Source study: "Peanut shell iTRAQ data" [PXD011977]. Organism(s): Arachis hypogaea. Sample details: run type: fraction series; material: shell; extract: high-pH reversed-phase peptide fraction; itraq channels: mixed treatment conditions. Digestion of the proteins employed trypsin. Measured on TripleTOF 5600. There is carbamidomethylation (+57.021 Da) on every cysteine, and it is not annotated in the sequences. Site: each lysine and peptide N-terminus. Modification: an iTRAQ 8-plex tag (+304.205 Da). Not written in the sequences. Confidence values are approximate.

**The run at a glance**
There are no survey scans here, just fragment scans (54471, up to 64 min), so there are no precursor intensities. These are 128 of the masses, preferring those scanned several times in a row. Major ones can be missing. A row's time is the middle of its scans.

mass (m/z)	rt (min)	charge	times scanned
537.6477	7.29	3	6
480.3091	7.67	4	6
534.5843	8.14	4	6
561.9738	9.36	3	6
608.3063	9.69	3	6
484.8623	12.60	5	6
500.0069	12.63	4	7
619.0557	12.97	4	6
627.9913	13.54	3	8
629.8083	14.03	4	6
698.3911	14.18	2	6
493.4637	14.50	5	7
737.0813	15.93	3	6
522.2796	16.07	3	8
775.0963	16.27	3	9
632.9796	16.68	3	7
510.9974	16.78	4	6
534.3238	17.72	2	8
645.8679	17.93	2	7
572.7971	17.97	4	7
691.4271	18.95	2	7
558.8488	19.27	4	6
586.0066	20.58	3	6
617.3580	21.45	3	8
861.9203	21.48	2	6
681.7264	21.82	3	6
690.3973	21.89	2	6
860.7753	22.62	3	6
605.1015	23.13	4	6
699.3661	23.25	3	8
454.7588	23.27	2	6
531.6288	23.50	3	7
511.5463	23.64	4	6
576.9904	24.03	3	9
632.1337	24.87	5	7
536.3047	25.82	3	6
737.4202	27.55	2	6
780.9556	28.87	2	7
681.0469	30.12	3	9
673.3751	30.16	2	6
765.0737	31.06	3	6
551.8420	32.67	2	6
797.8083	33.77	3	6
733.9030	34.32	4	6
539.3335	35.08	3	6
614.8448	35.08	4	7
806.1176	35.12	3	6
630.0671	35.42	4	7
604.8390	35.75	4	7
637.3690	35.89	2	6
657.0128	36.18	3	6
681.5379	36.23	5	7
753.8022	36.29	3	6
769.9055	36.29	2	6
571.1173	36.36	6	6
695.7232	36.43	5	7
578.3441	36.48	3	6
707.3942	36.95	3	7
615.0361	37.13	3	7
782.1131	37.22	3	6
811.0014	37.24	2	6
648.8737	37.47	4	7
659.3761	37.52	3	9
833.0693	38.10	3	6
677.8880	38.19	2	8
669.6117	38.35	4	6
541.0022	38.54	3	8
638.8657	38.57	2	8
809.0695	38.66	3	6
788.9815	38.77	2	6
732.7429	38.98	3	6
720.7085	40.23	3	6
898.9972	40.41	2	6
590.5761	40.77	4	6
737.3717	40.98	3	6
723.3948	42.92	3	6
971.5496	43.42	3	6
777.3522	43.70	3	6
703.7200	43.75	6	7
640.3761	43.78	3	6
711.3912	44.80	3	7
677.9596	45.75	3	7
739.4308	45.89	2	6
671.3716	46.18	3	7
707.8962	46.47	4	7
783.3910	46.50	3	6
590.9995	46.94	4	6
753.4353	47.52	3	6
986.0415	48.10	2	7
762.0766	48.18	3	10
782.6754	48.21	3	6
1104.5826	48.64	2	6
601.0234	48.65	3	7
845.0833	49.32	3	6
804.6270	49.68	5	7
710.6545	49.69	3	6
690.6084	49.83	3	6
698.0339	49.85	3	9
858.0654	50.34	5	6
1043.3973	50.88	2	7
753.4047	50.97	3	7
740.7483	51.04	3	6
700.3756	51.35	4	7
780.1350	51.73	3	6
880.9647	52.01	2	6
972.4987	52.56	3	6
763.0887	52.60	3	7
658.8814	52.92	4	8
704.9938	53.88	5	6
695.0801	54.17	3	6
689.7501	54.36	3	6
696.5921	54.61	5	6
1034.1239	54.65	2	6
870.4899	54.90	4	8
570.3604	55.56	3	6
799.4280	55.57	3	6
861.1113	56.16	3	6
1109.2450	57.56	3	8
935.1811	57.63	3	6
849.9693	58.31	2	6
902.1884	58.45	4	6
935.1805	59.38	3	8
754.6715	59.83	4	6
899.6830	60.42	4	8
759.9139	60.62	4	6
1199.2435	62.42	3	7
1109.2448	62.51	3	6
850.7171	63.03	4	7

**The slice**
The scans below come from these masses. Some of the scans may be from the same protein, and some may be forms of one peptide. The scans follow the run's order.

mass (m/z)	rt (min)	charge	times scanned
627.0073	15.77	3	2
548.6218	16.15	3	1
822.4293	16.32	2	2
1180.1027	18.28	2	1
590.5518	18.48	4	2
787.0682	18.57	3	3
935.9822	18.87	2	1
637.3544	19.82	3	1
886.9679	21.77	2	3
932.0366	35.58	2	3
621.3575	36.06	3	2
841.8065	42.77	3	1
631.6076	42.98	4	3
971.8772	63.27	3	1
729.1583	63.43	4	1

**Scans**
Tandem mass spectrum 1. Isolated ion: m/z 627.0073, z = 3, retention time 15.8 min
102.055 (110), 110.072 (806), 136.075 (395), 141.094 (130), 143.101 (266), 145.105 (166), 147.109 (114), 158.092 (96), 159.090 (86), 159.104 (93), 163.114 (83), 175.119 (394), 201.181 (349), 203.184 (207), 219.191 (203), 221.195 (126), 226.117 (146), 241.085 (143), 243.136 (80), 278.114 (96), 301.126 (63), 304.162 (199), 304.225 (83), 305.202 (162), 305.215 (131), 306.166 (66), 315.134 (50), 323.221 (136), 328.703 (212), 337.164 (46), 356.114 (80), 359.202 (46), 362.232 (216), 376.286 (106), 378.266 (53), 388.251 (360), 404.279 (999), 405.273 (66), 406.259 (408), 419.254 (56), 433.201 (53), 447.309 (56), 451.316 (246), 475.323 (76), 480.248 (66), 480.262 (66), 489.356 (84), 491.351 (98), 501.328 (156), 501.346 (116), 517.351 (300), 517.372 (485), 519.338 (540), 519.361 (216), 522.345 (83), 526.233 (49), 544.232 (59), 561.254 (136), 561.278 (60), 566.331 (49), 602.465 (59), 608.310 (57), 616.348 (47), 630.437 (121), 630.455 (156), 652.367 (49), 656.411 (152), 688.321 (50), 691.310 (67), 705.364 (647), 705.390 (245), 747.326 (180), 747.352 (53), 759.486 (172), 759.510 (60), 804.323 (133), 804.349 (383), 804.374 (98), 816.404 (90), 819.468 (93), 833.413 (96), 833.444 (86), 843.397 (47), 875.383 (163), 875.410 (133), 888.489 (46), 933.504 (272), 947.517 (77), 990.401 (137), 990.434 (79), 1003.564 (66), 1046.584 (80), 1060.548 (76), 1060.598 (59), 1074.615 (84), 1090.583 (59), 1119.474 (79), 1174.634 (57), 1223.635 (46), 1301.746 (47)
Leading candidate: TIHYNLQPQASFR, probability 0.99
From: a variant or close relative of malate dehydrogenase (Ahy_A10g051204, A0A445BC02)
Marked peaks:
110.072: imm(H)
136.075: imm(Y)
158.092: y1-NH3+
175.119: y1+
328.703: b3++
378.266: a1+
406.259: b1+
480.262: y4+
491.351: a2+
501.328: b2-H2O+
519.338: b2+
608.310: y5+
656.411: b3+
705.364: y6+
816.404: y7-NH3+
819.468: b4+
833.413: y7+
933.504: b5+
1046.584: b6+
1060.548: y9+
1174.634: b7+
1223.635: y10+

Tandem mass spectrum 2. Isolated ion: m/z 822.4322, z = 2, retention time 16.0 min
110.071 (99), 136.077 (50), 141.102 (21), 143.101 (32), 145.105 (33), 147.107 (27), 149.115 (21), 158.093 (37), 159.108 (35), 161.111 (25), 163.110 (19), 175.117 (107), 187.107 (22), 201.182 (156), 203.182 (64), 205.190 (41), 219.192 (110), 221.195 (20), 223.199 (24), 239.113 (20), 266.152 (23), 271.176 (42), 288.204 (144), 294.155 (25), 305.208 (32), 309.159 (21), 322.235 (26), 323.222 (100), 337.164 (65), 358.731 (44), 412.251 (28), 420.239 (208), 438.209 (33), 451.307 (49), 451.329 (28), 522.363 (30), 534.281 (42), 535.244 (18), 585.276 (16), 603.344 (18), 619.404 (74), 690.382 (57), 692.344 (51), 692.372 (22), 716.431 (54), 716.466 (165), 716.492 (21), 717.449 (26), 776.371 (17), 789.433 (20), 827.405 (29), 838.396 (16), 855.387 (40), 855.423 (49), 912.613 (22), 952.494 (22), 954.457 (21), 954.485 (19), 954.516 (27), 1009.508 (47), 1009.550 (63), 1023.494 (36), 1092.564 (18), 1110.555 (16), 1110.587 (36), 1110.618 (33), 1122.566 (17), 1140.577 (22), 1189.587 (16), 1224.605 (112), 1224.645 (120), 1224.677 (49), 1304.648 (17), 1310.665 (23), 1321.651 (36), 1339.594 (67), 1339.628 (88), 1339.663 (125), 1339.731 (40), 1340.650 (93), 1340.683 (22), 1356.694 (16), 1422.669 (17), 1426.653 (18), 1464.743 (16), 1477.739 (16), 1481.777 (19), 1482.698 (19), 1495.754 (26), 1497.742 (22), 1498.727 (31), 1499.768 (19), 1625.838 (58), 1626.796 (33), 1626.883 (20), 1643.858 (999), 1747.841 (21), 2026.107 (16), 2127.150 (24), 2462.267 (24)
Leading candidate: DNTGYVSVSELR, probability 0.99
From: EF-hand domain-containing protein (Ahy_A05g025851, A0A444Z8W2)
Marked peaks:
136.077: imm(Y)
158.093: y1-NH3+
175.117: y1+
271.176: y2-NH3+
288.204: y2+
420.239: b1+
534.281: b2+
603.344: y5+
690.382: y6+
692.344: b4+
789.433: y7+
838.396: b5-NH3+
855.423: b5+
952.494: y8+
954.485: b6+
1009.550: y9+
1023.494: b7-H2O+
1092.564: y10-H2O+
1110.587: y10+
1122.566: b8-H2O+
1140.577: b8+
1224.605: y11+
1339.628: b10-NH3+
1643.858: prec+

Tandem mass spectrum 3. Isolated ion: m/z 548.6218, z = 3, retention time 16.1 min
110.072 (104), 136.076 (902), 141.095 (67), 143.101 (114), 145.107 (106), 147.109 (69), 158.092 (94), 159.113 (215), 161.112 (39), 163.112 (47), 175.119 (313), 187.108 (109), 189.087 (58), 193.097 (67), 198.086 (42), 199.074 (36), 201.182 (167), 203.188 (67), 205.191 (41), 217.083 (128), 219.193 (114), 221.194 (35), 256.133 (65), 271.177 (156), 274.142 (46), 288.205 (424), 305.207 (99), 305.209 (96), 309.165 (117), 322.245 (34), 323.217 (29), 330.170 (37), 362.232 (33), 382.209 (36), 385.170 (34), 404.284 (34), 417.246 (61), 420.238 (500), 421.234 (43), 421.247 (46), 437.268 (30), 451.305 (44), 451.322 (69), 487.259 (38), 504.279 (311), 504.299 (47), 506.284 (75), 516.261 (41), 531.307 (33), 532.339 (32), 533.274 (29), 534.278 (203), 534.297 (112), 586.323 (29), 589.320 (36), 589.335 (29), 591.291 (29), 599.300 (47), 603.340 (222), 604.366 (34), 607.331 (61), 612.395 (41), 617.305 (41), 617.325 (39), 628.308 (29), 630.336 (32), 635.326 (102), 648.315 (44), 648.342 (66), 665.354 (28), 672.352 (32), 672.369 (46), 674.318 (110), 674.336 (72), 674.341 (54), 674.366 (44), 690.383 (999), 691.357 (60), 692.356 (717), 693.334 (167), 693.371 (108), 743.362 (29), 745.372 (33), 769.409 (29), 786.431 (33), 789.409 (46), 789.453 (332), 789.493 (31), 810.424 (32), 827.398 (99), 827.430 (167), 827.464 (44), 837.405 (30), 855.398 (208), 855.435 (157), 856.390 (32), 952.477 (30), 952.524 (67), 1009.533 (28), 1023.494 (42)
Same neutral mass as scan 2, at another charge and at about the same time. Shared peaks include that scan's b1+, b2+, b4+, y1+, y2+, y5+, y6+ and y9+.
Leading candidate: DNTGYVSVSELR, probability 0.99
From: EF-hand domain-containing protein (Ahy_A05g025851, A0A444Z8W2)
Marked peaks:
136.076: imm(Y)
158.092: y1-NH3+
159.113: internal VS-CO
175.119: y1+
187.108: internal VS
189.087: internal SE-CO
199.074: internal SE-H2O
217.083: internal SE
271.177: y2-NH3+
274.142: internal SVS
288.205: y2+
417.246: y3+
420.238: b1+
487.259: y4-NH3+
504.279: y4+
506.284: a2+
534.278: b2+
586.323: y5-NH3+
603.340: y5+
607.331: a3+
617.325: b3-H2O+
635.326: b3+
672.369: y6-H2O+
674.341: b4-H2O+
690.383: y6+
692.356: b4+
789.453: y7+
837.405: b5-H2O+
952.524: y8+
1009.533: y9+
1023.494: b7-H2O+

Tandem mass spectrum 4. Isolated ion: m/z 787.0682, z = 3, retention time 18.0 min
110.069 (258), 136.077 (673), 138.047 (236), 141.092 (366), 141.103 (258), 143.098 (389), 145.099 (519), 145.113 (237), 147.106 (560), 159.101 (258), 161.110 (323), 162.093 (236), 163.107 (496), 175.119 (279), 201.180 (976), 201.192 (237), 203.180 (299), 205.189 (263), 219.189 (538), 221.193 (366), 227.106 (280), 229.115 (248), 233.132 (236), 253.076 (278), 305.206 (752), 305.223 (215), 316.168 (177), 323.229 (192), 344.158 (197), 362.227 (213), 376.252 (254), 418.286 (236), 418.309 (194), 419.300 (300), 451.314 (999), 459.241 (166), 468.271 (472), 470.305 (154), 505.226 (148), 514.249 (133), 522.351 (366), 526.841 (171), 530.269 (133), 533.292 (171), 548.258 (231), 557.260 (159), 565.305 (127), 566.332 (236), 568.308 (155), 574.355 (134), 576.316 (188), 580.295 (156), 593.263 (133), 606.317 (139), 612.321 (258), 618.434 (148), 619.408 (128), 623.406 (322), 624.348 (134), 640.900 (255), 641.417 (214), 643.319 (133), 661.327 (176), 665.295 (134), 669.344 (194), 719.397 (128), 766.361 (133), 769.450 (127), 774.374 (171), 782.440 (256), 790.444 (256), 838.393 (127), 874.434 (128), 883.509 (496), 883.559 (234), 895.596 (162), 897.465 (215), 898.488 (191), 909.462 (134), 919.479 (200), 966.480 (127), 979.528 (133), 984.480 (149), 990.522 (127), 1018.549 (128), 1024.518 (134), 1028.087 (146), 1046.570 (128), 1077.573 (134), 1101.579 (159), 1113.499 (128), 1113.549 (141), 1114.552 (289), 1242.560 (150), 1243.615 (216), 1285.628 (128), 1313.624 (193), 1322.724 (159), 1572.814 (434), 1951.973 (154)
Leading candidate: YSGGLDSEEAYPYTAK, probability 0.99
From: Thiol protease aleurain-like (Ahy_A03g013804, A0A445DW87)
Marked peaks:
136.077: imm(Y)
451.314: y1+
468.271: b1+
522.351: y2+
612.321: b3+
623.406: y3+
669.344: b4+
769.450: y4-NH3+
782.440: b5+
874.434: y13++
883.509: y5+
897.465: b6+
966.480: b7-H2O+
984.480: b7+
1046.570: y6+
1113.549: b8+
1242.560: b9+
1313.624: b10+

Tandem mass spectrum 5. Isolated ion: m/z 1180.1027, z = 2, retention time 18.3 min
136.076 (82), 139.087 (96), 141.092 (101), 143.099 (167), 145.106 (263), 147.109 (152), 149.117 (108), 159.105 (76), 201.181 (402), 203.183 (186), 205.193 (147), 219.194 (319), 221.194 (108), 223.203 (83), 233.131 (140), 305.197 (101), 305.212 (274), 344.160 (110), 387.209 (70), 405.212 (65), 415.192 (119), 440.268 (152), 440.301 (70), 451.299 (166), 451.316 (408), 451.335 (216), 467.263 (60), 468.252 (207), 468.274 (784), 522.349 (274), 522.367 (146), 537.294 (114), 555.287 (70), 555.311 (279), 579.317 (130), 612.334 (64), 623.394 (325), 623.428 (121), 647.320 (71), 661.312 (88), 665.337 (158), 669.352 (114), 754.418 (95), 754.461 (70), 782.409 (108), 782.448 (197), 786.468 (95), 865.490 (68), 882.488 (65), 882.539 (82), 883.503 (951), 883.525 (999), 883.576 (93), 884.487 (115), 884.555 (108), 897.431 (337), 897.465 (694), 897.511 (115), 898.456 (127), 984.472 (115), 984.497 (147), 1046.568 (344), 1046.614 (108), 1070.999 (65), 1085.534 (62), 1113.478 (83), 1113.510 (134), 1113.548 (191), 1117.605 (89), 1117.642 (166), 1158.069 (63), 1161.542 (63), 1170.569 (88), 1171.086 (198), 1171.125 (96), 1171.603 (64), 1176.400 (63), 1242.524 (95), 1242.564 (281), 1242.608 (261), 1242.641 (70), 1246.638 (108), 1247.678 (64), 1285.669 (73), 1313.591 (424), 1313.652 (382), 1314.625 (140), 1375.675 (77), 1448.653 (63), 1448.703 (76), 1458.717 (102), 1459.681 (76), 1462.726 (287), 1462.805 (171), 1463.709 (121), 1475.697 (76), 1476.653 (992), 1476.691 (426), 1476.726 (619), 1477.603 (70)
Same neutral mass as scan 4, in a different charge state and at about the same time. Shared peaks include scan 4's b7+, b8+, b9+, y1+, y2+, y3+, y5+ and y6+.
Leading candidate: YSGGLDSEEAYPYTAK, probability 0.99
From: Thiol protease aleurain-like (Ahy_A03g013804, A0A445DW87)
Marked peaks:
136.076: imm(Y)
305.212: tag ion
451.316: y1+
468.274: b1+
522.349: y2+
537.294: b2-H2O+
555.311: b2+
612.334: b3+
623.394: y3+
669.352: b4+
782.448: b5+
786.468: y4+
883.525: y5+
897.465: b6+
984.497: b7+
1046.568: y6+
1085.534: a8+
1113.548: b8+
1117.605: y7+
1171.086: prec-H2O++
1171.603: prec-NH3++
1242.564: b9+
1246.638: y8+
1313.591: b10+
1462.726: y10+
1476.691: b11+

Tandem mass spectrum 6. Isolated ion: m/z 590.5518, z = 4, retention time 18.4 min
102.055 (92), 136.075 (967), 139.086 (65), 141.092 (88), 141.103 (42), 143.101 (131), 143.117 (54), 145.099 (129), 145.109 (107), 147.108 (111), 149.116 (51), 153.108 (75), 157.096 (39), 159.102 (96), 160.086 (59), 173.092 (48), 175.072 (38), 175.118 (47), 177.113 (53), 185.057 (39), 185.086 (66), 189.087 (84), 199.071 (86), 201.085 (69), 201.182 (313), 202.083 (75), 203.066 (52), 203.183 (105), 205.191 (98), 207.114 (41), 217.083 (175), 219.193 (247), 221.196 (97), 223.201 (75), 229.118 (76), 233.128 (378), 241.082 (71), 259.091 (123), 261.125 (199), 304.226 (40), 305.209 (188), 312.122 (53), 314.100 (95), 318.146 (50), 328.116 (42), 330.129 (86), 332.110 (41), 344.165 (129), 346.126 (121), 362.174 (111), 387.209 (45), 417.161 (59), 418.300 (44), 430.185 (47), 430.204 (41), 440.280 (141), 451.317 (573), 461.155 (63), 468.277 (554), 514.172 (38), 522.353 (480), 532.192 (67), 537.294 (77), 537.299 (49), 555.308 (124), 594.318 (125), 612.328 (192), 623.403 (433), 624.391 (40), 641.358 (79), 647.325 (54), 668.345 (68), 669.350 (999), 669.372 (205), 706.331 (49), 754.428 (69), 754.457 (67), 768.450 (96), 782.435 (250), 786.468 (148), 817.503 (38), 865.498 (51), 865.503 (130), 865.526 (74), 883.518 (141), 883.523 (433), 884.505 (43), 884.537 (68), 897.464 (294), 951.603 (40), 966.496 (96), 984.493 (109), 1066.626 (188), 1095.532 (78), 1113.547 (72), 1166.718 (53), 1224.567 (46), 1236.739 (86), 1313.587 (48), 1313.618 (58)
The same neutral mass as scan 4, in a different charge state and at about the same time. Recurring here: that scan's b6+, b7+, b8+, b10+, y1+, y2+, y3+ and y5+.
Leading candidate: YSGGLDSEEAYPYTAK, probability 0.99
From: Thiol protease aleurain-like (Ahy_A03g013804, A0A445DW87)
Marked peaks:
102.055: imm(E)
136.075: imm(Y)
145.099: internal TA-CO
173.092: internal TA
175.072: internal DS-CO
185.057: internal DS-H2O
189.087: internal SE-CO
199.071: internal SE-H2O
201.085: internal EA
202.083: internal SGG
203.066: internal DS
217.083: internal SE
229.118: internal LD
233.128: internal YP-CO
241.082: internal EE-H2O
259.091: internal EE
261.125: internal YP
314.100: internal DSE-H2O
328.116: internal SEE-H2O
330.129: internal EEA
332.110: internal DSE
346.126: internal SEE
362.174: internal PYT
417.161: internal SEEA
440.280: a1+
451.317: y1+
461.155: internal DSEE
468.277: b1+
522.353: y2+
537.299: b2-H2O+
555.308: b2+
594.318: b3-H2O+
612.328: b3+
623.403: y3+
641.358: a4+
669.350: b4+
768.450: y4-H2O+
782.435: b5+
786.468: y4+
865.503: y5-H2O+
883.518: y5+
897.464: b6+
984.493: b7+
1095.532: b8-H2O+
1113.547: b8+
1224.567: b9-H2O+
1313.618: b10+

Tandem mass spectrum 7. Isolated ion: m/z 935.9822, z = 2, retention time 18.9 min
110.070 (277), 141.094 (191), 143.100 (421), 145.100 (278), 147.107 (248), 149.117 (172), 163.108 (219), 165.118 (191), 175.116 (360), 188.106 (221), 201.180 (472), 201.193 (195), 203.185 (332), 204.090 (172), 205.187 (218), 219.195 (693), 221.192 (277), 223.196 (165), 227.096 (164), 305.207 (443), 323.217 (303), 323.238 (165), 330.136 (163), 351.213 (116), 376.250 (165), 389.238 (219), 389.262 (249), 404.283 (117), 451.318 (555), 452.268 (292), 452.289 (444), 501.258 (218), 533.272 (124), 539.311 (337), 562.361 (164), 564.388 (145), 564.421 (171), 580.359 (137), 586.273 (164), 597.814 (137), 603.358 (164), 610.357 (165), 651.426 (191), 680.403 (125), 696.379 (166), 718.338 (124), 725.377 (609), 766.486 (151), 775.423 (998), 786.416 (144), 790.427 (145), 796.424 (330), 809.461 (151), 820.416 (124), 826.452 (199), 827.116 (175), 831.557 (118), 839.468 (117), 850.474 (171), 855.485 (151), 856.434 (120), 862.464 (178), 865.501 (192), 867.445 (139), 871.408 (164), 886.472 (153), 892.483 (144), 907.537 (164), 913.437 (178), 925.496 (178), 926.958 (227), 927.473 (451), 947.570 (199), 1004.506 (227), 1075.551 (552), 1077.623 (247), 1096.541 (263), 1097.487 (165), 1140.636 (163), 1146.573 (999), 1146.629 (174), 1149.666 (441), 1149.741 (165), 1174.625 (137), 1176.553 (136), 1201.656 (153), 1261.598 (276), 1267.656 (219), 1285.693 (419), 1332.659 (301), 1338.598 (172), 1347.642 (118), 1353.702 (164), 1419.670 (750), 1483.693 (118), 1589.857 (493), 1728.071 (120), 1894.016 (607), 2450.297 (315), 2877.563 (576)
Leading candidate: FSADAAGGDASVELTR, probability 0.99
From: a variant or close relative of Serine/threonine-protein phosphatase (Ahy_B08g093826, A0A444Y729)
Marked peaks:
175.116: y1+
452.289: b1+
501.258: y4-NH3+
539.311: b2+
610.357: b3+
725.377: b4+
775.423: y7+
796.424: b5+
867.445: b6+
926.958: prec-H2O++
927.473: prec-NH3++
1004.506: y10+
1075.551: y11+
1096.541: b9+
1146.573: y12+
1261.598: y13+
1332.659: y14+
1419.670: y15+

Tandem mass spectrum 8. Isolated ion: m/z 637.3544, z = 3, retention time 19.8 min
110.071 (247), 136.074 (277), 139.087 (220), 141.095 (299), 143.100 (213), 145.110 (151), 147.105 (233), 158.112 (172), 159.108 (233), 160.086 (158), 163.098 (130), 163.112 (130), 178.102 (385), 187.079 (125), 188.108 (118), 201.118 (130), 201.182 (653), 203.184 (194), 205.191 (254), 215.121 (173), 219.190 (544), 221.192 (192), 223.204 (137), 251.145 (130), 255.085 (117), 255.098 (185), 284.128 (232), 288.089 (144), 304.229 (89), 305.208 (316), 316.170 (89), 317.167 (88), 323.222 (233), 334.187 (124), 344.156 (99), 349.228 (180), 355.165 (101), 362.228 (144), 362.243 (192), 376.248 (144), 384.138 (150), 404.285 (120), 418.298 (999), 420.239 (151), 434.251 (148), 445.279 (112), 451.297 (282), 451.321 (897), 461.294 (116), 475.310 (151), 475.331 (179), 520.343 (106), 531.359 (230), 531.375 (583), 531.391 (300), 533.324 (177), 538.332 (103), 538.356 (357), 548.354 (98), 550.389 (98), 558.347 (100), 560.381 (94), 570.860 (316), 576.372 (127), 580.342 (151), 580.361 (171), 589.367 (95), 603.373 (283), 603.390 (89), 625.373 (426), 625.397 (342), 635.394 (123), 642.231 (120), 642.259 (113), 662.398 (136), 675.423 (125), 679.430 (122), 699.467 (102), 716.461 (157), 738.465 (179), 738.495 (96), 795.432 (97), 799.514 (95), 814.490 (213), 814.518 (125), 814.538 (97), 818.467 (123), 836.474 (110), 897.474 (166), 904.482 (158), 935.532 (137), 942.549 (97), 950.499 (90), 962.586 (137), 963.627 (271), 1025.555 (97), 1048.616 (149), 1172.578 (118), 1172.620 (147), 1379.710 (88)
Leading candidate: LLPADAGN(+0.98)DLSSK, probability 0.85
From: Aspergillus nuclease S1 (Ahy_A05g022245, A0A445D038)
Marked peaks:
418.298: b1+
451.321: y1+
520.343: y2-H2O+
531.375: b2+
538.356: y2+
625.373: y3+
699.467: b4+
738.465: y4+
814.490: b5+
836.474: y5-NH3+
942.549: b7+
950.499: y6-H2O+
1025.555: y7+
1172.620: b9+
1379.710: y11+

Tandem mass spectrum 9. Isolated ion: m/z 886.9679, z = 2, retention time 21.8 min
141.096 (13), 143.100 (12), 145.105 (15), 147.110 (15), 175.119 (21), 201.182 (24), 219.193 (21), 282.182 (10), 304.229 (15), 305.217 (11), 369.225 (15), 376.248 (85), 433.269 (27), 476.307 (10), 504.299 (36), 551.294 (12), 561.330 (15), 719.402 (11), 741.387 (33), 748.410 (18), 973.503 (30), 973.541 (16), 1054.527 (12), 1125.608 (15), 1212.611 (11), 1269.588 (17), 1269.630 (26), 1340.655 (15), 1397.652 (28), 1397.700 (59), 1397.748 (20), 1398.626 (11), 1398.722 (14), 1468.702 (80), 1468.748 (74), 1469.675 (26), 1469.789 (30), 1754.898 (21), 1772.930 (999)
Leading candidate: AGAGSATLSMAYAAAR, probability 0.90
From: malate dehydrogenase (Ahy_A10g051204, A0A445BC02)
Marked peaks:
175.119: y1+
376.248: b1+
433.269: b2+
476.307: a3+
504.299: b3+
551.294: y5+
561.330: b4+
719.402: b6+
1054.527: y10+
1212.611: y12+
1269.630: y13+
1340.655: y14+
1397.700: y15+
1772.930: prec+

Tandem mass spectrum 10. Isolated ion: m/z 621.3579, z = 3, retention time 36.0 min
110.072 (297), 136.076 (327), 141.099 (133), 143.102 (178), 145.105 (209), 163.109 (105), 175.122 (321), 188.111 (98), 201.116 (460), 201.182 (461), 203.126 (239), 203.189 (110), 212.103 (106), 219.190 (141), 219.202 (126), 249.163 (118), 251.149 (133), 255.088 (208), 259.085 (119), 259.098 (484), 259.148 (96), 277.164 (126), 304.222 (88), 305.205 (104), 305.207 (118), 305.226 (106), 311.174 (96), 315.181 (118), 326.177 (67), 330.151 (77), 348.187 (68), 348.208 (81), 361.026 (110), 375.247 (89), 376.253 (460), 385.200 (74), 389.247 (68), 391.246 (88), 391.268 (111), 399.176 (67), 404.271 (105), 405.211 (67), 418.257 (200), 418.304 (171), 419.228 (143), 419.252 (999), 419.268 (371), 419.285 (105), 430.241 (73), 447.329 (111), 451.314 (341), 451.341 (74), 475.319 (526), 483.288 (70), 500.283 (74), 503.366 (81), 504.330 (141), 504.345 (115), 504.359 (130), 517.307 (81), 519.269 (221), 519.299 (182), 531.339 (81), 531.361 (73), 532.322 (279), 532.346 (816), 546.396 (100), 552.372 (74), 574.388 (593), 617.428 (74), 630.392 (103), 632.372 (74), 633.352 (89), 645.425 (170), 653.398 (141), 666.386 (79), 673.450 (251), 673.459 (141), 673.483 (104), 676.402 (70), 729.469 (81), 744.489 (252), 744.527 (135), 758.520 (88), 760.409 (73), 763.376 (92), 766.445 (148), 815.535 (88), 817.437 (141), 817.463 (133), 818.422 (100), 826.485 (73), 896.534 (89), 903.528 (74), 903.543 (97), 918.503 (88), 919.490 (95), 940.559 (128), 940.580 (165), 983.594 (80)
Leading candidate: AVVVAAETGGALGGMVR, probability 0.99
From: Serine/threonine-protein phosphatase (Ahy_B08g093826, A0A444Y729)
Marked peaks:
175.122: y1+
376.253: b1+
447.329: a2+
475.319: b2+
519.269: y5+
546.396: a3+
574.388: b3+
673.459: b4+
744.489: b5+
760.409: y8+
815.535: b6+
817.437: y9+

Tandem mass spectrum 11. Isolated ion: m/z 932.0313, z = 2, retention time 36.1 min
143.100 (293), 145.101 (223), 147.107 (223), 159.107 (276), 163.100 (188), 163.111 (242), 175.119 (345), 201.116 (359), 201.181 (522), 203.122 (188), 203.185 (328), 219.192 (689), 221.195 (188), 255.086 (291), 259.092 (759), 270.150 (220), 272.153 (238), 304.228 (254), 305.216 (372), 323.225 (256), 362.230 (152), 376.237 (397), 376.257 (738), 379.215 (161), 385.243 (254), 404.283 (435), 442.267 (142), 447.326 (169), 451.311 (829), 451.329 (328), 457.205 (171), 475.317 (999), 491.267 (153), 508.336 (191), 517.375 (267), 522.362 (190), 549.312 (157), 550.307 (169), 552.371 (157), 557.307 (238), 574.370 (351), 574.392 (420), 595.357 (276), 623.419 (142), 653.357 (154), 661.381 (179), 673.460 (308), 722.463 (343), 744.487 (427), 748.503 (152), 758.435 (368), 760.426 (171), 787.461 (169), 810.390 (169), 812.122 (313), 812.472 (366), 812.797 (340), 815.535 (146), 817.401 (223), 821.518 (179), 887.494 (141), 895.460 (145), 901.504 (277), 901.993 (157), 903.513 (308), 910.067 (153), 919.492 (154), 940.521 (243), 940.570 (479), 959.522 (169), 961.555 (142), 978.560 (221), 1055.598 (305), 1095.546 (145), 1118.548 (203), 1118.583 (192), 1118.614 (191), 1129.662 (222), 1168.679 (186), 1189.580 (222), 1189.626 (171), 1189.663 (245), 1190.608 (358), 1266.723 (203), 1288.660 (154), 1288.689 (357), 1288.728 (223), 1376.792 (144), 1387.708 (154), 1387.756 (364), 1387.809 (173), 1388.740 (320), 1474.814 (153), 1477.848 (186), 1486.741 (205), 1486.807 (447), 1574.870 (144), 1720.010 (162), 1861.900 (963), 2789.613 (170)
Leading candidate: AVVVAAETGGALGGMVR via the M+1 peak, probability 0.99
From: Serine/threonine-protein phosphatase (Ahy_B08g093826, A0A444Y729)
Marked peaks:
175.119: y1+
447.326: a2+
475.317: b2+
574.392: b3+
673.460: b4+
744.487: b5+
760.426: y8+
815.535: b6+
1118.548: y12+
1189.580: y13+
1288.660: y14+
1387.756: y15+
1486.807: y16+

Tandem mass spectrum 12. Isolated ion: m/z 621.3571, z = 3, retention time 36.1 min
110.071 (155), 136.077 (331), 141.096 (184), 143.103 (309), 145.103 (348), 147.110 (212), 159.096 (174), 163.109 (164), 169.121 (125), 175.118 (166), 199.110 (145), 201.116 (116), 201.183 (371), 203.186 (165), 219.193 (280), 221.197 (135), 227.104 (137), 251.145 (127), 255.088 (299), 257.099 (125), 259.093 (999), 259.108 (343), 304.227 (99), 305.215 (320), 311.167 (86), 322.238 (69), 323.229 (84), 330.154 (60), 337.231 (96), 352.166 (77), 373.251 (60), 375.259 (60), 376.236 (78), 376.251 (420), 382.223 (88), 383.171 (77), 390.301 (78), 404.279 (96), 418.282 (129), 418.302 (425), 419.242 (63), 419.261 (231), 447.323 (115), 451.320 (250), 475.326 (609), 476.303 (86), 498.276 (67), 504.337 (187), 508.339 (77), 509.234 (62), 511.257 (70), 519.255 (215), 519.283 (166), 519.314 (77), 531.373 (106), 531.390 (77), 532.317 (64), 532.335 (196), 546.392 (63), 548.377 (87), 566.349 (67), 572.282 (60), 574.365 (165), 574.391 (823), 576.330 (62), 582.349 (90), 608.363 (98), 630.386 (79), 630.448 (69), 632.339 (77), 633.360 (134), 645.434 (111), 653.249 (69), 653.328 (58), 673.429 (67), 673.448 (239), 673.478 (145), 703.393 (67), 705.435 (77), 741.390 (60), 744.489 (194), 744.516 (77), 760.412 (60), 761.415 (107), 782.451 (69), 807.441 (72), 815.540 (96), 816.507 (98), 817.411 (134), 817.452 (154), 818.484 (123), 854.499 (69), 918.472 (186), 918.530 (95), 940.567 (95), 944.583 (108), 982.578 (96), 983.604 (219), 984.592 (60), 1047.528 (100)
The same precursor as scan 10 and at about the same time. The peaks in common include that scan's b1+, b2+, b3+, b4+, b5+, b6+, y1+ and y8+.
Leading candidate: AVVVAAETGGALGGMVR, probability 0.99
From: Serine/threonine-protein phosphatase (Ahy_B08g093826, A0A444Y729)
Marked peaks:
175.118: y1+
305.215: tag ion
376.251: b1+
447.323: a2+
475.326: b2+
546.392: a3+
574.391: b3+
673.448: b4+
703.393: y7+
744.489: b5+
760.412: y8+
815.540: b6+
918.472: y10+
944.583: b7+
1047.528: y11+

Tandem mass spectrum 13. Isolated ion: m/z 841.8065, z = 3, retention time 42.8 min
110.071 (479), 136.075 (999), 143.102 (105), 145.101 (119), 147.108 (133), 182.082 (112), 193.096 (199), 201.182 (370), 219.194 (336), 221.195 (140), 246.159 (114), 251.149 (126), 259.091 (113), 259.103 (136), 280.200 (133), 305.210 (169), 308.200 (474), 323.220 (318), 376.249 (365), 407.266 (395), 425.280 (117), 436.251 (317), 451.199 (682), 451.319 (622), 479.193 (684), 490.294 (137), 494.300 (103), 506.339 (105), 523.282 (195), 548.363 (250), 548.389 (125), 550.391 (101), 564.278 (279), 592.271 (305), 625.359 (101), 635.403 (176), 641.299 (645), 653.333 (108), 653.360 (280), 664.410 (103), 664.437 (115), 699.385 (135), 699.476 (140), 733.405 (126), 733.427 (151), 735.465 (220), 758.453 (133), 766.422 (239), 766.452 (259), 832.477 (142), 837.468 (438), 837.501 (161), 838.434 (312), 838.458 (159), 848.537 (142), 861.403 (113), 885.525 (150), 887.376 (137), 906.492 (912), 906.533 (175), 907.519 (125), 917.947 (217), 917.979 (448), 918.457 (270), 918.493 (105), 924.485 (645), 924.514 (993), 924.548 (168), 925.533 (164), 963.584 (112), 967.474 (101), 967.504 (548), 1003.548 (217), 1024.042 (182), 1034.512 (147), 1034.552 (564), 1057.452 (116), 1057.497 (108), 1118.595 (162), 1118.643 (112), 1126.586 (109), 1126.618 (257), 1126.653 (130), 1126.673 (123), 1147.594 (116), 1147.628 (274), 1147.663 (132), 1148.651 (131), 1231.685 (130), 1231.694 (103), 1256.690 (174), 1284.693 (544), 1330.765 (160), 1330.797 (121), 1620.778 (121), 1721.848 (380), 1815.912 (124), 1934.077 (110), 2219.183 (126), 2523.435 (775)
Leading candidate: MSPLVSDLHLYDIANVK, probability 0.99
From: malate dehydrogenase (Ahy_A10g051204, A0A445BC02)
Marked peaks:
110.071: imm(H)
136.075: imm(Y)
305.210: tag ion
436.251: b1+
451.319: y1+
523.282: b2+
550.391: y2+
625.359: internal PLVSDL
664.437: y3+
699.385: b10++
733.427: b4+
735.465: y4+
832.477: b5+
837.468: y12-H2O++
838.434: b12++
848.537: y5+
963.584: y6+
1034.552: b7+
1126.653: y7+
1147.628: b8+
1256.690: a9+
1284.693: b9+

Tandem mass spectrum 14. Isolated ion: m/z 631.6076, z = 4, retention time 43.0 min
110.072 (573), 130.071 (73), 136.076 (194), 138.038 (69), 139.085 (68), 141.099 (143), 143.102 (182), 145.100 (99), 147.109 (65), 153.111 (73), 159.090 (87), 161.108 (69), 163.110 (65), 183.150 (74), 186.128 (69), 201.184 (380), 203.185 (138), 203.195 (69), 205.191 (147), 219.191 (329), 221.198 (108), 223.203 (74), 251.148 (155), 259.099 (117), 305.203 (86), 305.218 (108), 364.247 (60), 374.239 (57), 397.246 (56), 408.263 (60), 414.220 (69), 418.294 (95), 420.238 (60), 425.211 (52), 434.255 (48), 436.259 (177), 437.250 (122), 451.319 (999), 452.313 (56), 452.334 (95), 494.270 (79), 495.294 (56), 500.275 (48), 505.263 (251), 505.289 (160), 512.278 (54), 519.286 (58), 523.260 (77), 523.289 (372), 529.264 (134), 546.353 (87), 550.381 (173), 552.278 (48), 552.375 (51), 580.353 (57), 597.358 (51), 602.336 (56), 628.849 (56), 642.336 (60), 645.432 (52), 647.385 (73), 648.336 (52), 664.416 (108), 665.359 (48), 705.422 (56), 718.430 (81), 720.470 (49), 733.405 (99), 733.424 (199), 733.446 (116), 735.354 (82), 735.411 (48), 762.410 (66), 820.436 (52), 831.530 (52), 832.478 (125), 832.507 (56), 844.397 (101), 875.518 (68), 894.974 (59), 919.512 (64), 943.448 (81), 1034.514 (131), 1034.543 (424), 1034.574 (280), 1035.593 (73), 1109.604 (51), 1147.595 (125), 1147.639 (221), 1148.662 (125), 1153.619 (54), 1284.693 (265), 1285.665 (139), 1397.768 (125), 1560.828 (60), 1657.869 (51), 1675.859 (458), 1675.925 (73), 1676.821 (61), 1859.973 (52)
Same neutral mass as scan 13, in a different charge state and at about the same time. Shared peaks include that scan's b2+, b4+, b5+, b7+, b8+, b9+, y1+ and y2+.
Leading candidate: MSPLVSDLHLYDIANVK, probability 0.99
From: malate dehydrogenase (Ahy_A10g051204, A0A445BC02)
Marked peaks:
110.072: imm(H)
136.076: imm(Y)
251.148: internal LH
397.246: internal SPLV
408.263: a1+
436.259: b1+
451.319: y1+
495.294: a2+
505.263: b2-H2O+
523.289: b2+
550.381: y2+
602.336: b3-H2O+
664.416: y3+
705.422: a4+
718.430: y4-NH3+
733.424: b4+
831.530: y5-NH3+
832.478: b5+
894.974: b13++
919.512: b6+
1034.543: b7+
1035.593: y16-H2O++
1109.604: y7-NH3+
1147.639: b8+
1284.693: b9+
1397.768: b10+
1560.828: b11+
1657.869: b12-H2O+
1675.859: b12+
1859.973: b14+

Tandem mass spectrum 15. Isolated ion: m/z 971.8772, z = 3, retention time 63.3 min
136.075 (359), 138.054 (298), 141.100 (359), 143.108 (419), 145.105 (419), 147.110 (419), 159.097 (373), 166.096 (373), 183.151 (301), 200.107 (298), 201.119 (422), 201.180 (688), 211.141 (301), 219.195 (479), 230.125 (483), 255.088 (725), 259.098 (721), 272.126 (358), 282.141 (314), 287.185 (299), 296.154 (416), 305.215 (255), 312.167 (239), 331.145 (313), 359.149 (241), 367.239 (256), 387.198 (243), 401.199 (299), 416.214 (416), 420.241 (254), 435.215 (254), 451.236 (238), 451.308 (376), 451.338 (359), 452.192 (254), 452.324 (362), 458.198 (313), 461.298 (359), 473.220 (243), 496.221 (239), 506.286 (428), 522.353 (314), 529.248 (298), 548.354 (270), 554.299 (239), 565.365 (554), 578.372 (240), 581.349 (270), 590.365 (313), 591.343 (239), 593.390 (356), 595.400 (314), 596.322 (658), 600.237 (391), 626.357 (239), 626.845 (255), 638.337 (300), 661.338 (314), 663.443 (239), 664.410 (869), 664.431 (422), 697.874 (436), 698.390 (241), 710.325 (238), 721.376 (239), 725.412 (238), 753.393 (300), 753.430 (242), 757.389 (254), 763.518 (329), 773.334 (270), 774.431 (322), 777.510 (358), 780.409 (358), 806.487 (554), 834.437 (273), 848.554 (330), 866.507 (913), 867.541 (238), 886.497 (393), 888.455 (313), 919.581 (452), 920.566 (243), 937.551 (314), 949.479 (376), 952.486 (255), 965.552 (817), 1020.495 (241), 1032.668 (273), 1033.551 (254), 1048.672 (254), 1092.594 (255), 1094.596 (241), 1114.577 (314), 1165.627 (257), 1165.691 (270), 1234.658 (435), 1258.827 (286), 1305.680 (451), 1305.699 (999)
Leading candidate: GVEYLVEASAAEAEAISAALAAAK, probability 0.98
From: Serine/threonine-protein phosphatase (Ahy_B08g093826, A0A444Y729)
Marked peaks:
136.075: imm(Y)
451.308: y1+
461.298: b2+
522.353: y2+
593.390: y3+
664.431: y4+
725.412: a4+
753.393: b4+
777.510: y5+
848.554: y6+
866.507: b5+
919.581: y7+
965.552: b6+
1094.596: b7+
1165.627: b8+
1234.658: b9-H2O+
1305.699: b10-H2O+

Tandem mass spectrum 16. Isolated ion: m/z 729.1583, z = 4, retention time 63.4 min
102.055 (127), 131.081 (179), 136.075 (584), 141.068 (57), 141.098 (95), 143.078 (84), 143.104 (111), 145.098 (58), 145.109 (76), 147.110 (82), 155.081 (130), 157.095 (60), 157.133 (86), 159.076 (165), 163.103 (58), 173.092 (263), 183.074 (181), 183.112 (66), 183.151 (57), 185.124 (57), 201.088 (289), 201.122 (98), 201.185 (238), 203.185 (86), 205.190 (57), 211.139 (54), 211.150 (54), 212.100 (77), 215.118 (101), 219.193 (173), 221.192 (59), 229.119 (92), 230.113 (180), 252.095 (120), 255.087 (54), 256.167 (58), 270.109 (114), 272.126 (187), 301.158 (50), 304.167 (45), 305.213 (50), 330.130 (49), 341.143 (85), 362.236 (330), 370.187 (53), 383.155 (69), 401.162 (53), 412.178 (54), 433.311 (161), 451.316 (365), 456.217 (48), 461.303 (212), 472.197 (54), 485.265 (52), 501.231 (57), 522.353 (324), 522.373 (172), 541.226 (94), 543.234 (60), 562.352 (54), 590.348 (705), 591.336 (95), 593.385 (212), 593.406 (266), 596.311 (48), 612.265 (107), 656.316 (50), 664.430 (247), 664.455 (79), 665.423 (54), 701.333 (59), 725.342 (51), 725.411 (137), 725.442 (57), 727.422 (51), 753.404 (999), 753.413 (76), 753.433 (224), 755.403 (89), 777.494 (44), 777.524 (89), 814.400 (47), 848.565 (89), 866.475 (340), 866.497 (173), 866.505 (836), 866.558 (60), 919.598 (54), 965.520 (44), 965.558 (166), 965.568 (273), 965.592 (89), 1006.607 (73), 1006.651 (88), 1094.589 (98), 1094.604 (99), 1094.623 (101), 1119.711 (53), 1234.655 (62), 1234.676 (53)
The same neutral mass as scan 15, at another charge and at about the same time. Recurring here: scan 15's b7+, y1+, y2+, y3+, y4+, y5+, y6+ and y7+.
Leading candidate: GVEYLVEASAAEAEAISAALAAAK, probability 0.99
From: Serine/threonine-protein phosphatase (Ahy_B08g093826, A0A444Y729)
Marked peaks:
102.055: imm(E)
136.075: imm(Y)
230.113: internal ASA
256.167: internal AAL
272.126: internal AAE
305.213: tag ion
330.130: internal EAE
362.236: b1+
433.311: a2+
451.316: y1+
461.303: b2+
522.353: y2+
562.352: a3+
590.348: b3+
593.385: y3+
664.430: y4+
725.411: a4+
753.404: b4+
777.524: y5+
848.565: y6+
866.475: y16-NH3++
866.497: b5+
919.598: y7+
965.558: b6+
1006.607: y8+
1094.604: b7+
1119.711: y9+
1234.655: b9-H2O+

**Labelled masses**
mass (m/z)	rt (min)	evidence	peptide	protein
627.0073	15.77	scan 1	TIHYNLQPQASFR	a variant or close relative of malate dehydrogenase (A0A445BC02)
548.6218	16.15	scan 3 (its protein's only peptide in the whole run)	DNTGYVSVSELR	EF-hand domain-containing protein (A0A444Z8W2) (rests on one peptide)
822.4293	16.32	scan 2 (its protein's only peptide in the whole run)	DNTGYVSVSELR	EF-hand domain-containing protein (A0A444Z8W2) (rests on one peptide)
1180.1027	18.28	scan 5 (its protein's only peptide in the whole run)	YSGGLDSEEAYPYTAK	Thiol protease aleurain-like (A0A445DW87) (rests on one peptide)
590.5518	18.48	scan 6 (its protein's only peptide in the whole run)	YSGGLDSEEAYPYTAK	Thiol protease aleurain-like (A0A445DW87) (rests on one peptide)
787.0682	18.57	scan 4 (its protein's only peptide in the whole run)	YSGGLDSEEAYPYTAK	Thiol protease aleurain-like (A0A445DW87) (rests on one peptide)
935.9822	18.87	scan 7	FSADAAGGDASVELTR	a variant or close relative of Serine/threonine-protein phosphatase (A0A444Y729)
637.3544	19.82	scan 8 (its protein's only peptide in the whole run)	LLPADAGN(+0.98)DLSSK	Aspergillus nuclease S1 (A0A445D038) (rests on one peptide)
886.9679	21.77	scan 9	AGAGSATLSMAYAAAR	malate dehydrogenase (A0A445BC02)
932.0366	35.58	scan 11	AVVVAAETGGALGGMVR via the M+1 peak	Serine/threonine-protein phosphatase (A0A444Y729)
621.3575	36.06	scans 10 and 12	AVVVAAETGGALGGMVR	Serine/threonine-protein phosphatase (A0A444Y729)
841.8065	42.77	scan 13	MSPLVSDLHLYDIANVK	malate dehydrogenase (A0A445BC02)
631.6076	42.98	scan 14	MSPLVSDLHLYDIANVK	malate dehydrogenase (A0A445BC02)
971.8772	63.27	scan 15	GVEYLVEASAAEAEAISAALAAAK	Serine/threonine-protein phosphatase (A0A444Y729)
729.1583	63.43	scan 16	GVEYLVEASAAEAEAISAALAAAK	Serine/threonine-protein phosphatase (A0A444Y729)

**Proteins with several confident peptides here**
- Scans 1, 9, 13 and 14: 3 peptides of malate dehydrogenase (Ahy_A10g051204, A0A445BC02) or of its close relatives.
- Scans 7, 10, 11, 12, 15 and 16: 3 peptides of Serine/threonine-protein phosphatase (Ahy_B08g093826, A0A444Y729) or of its close relatives.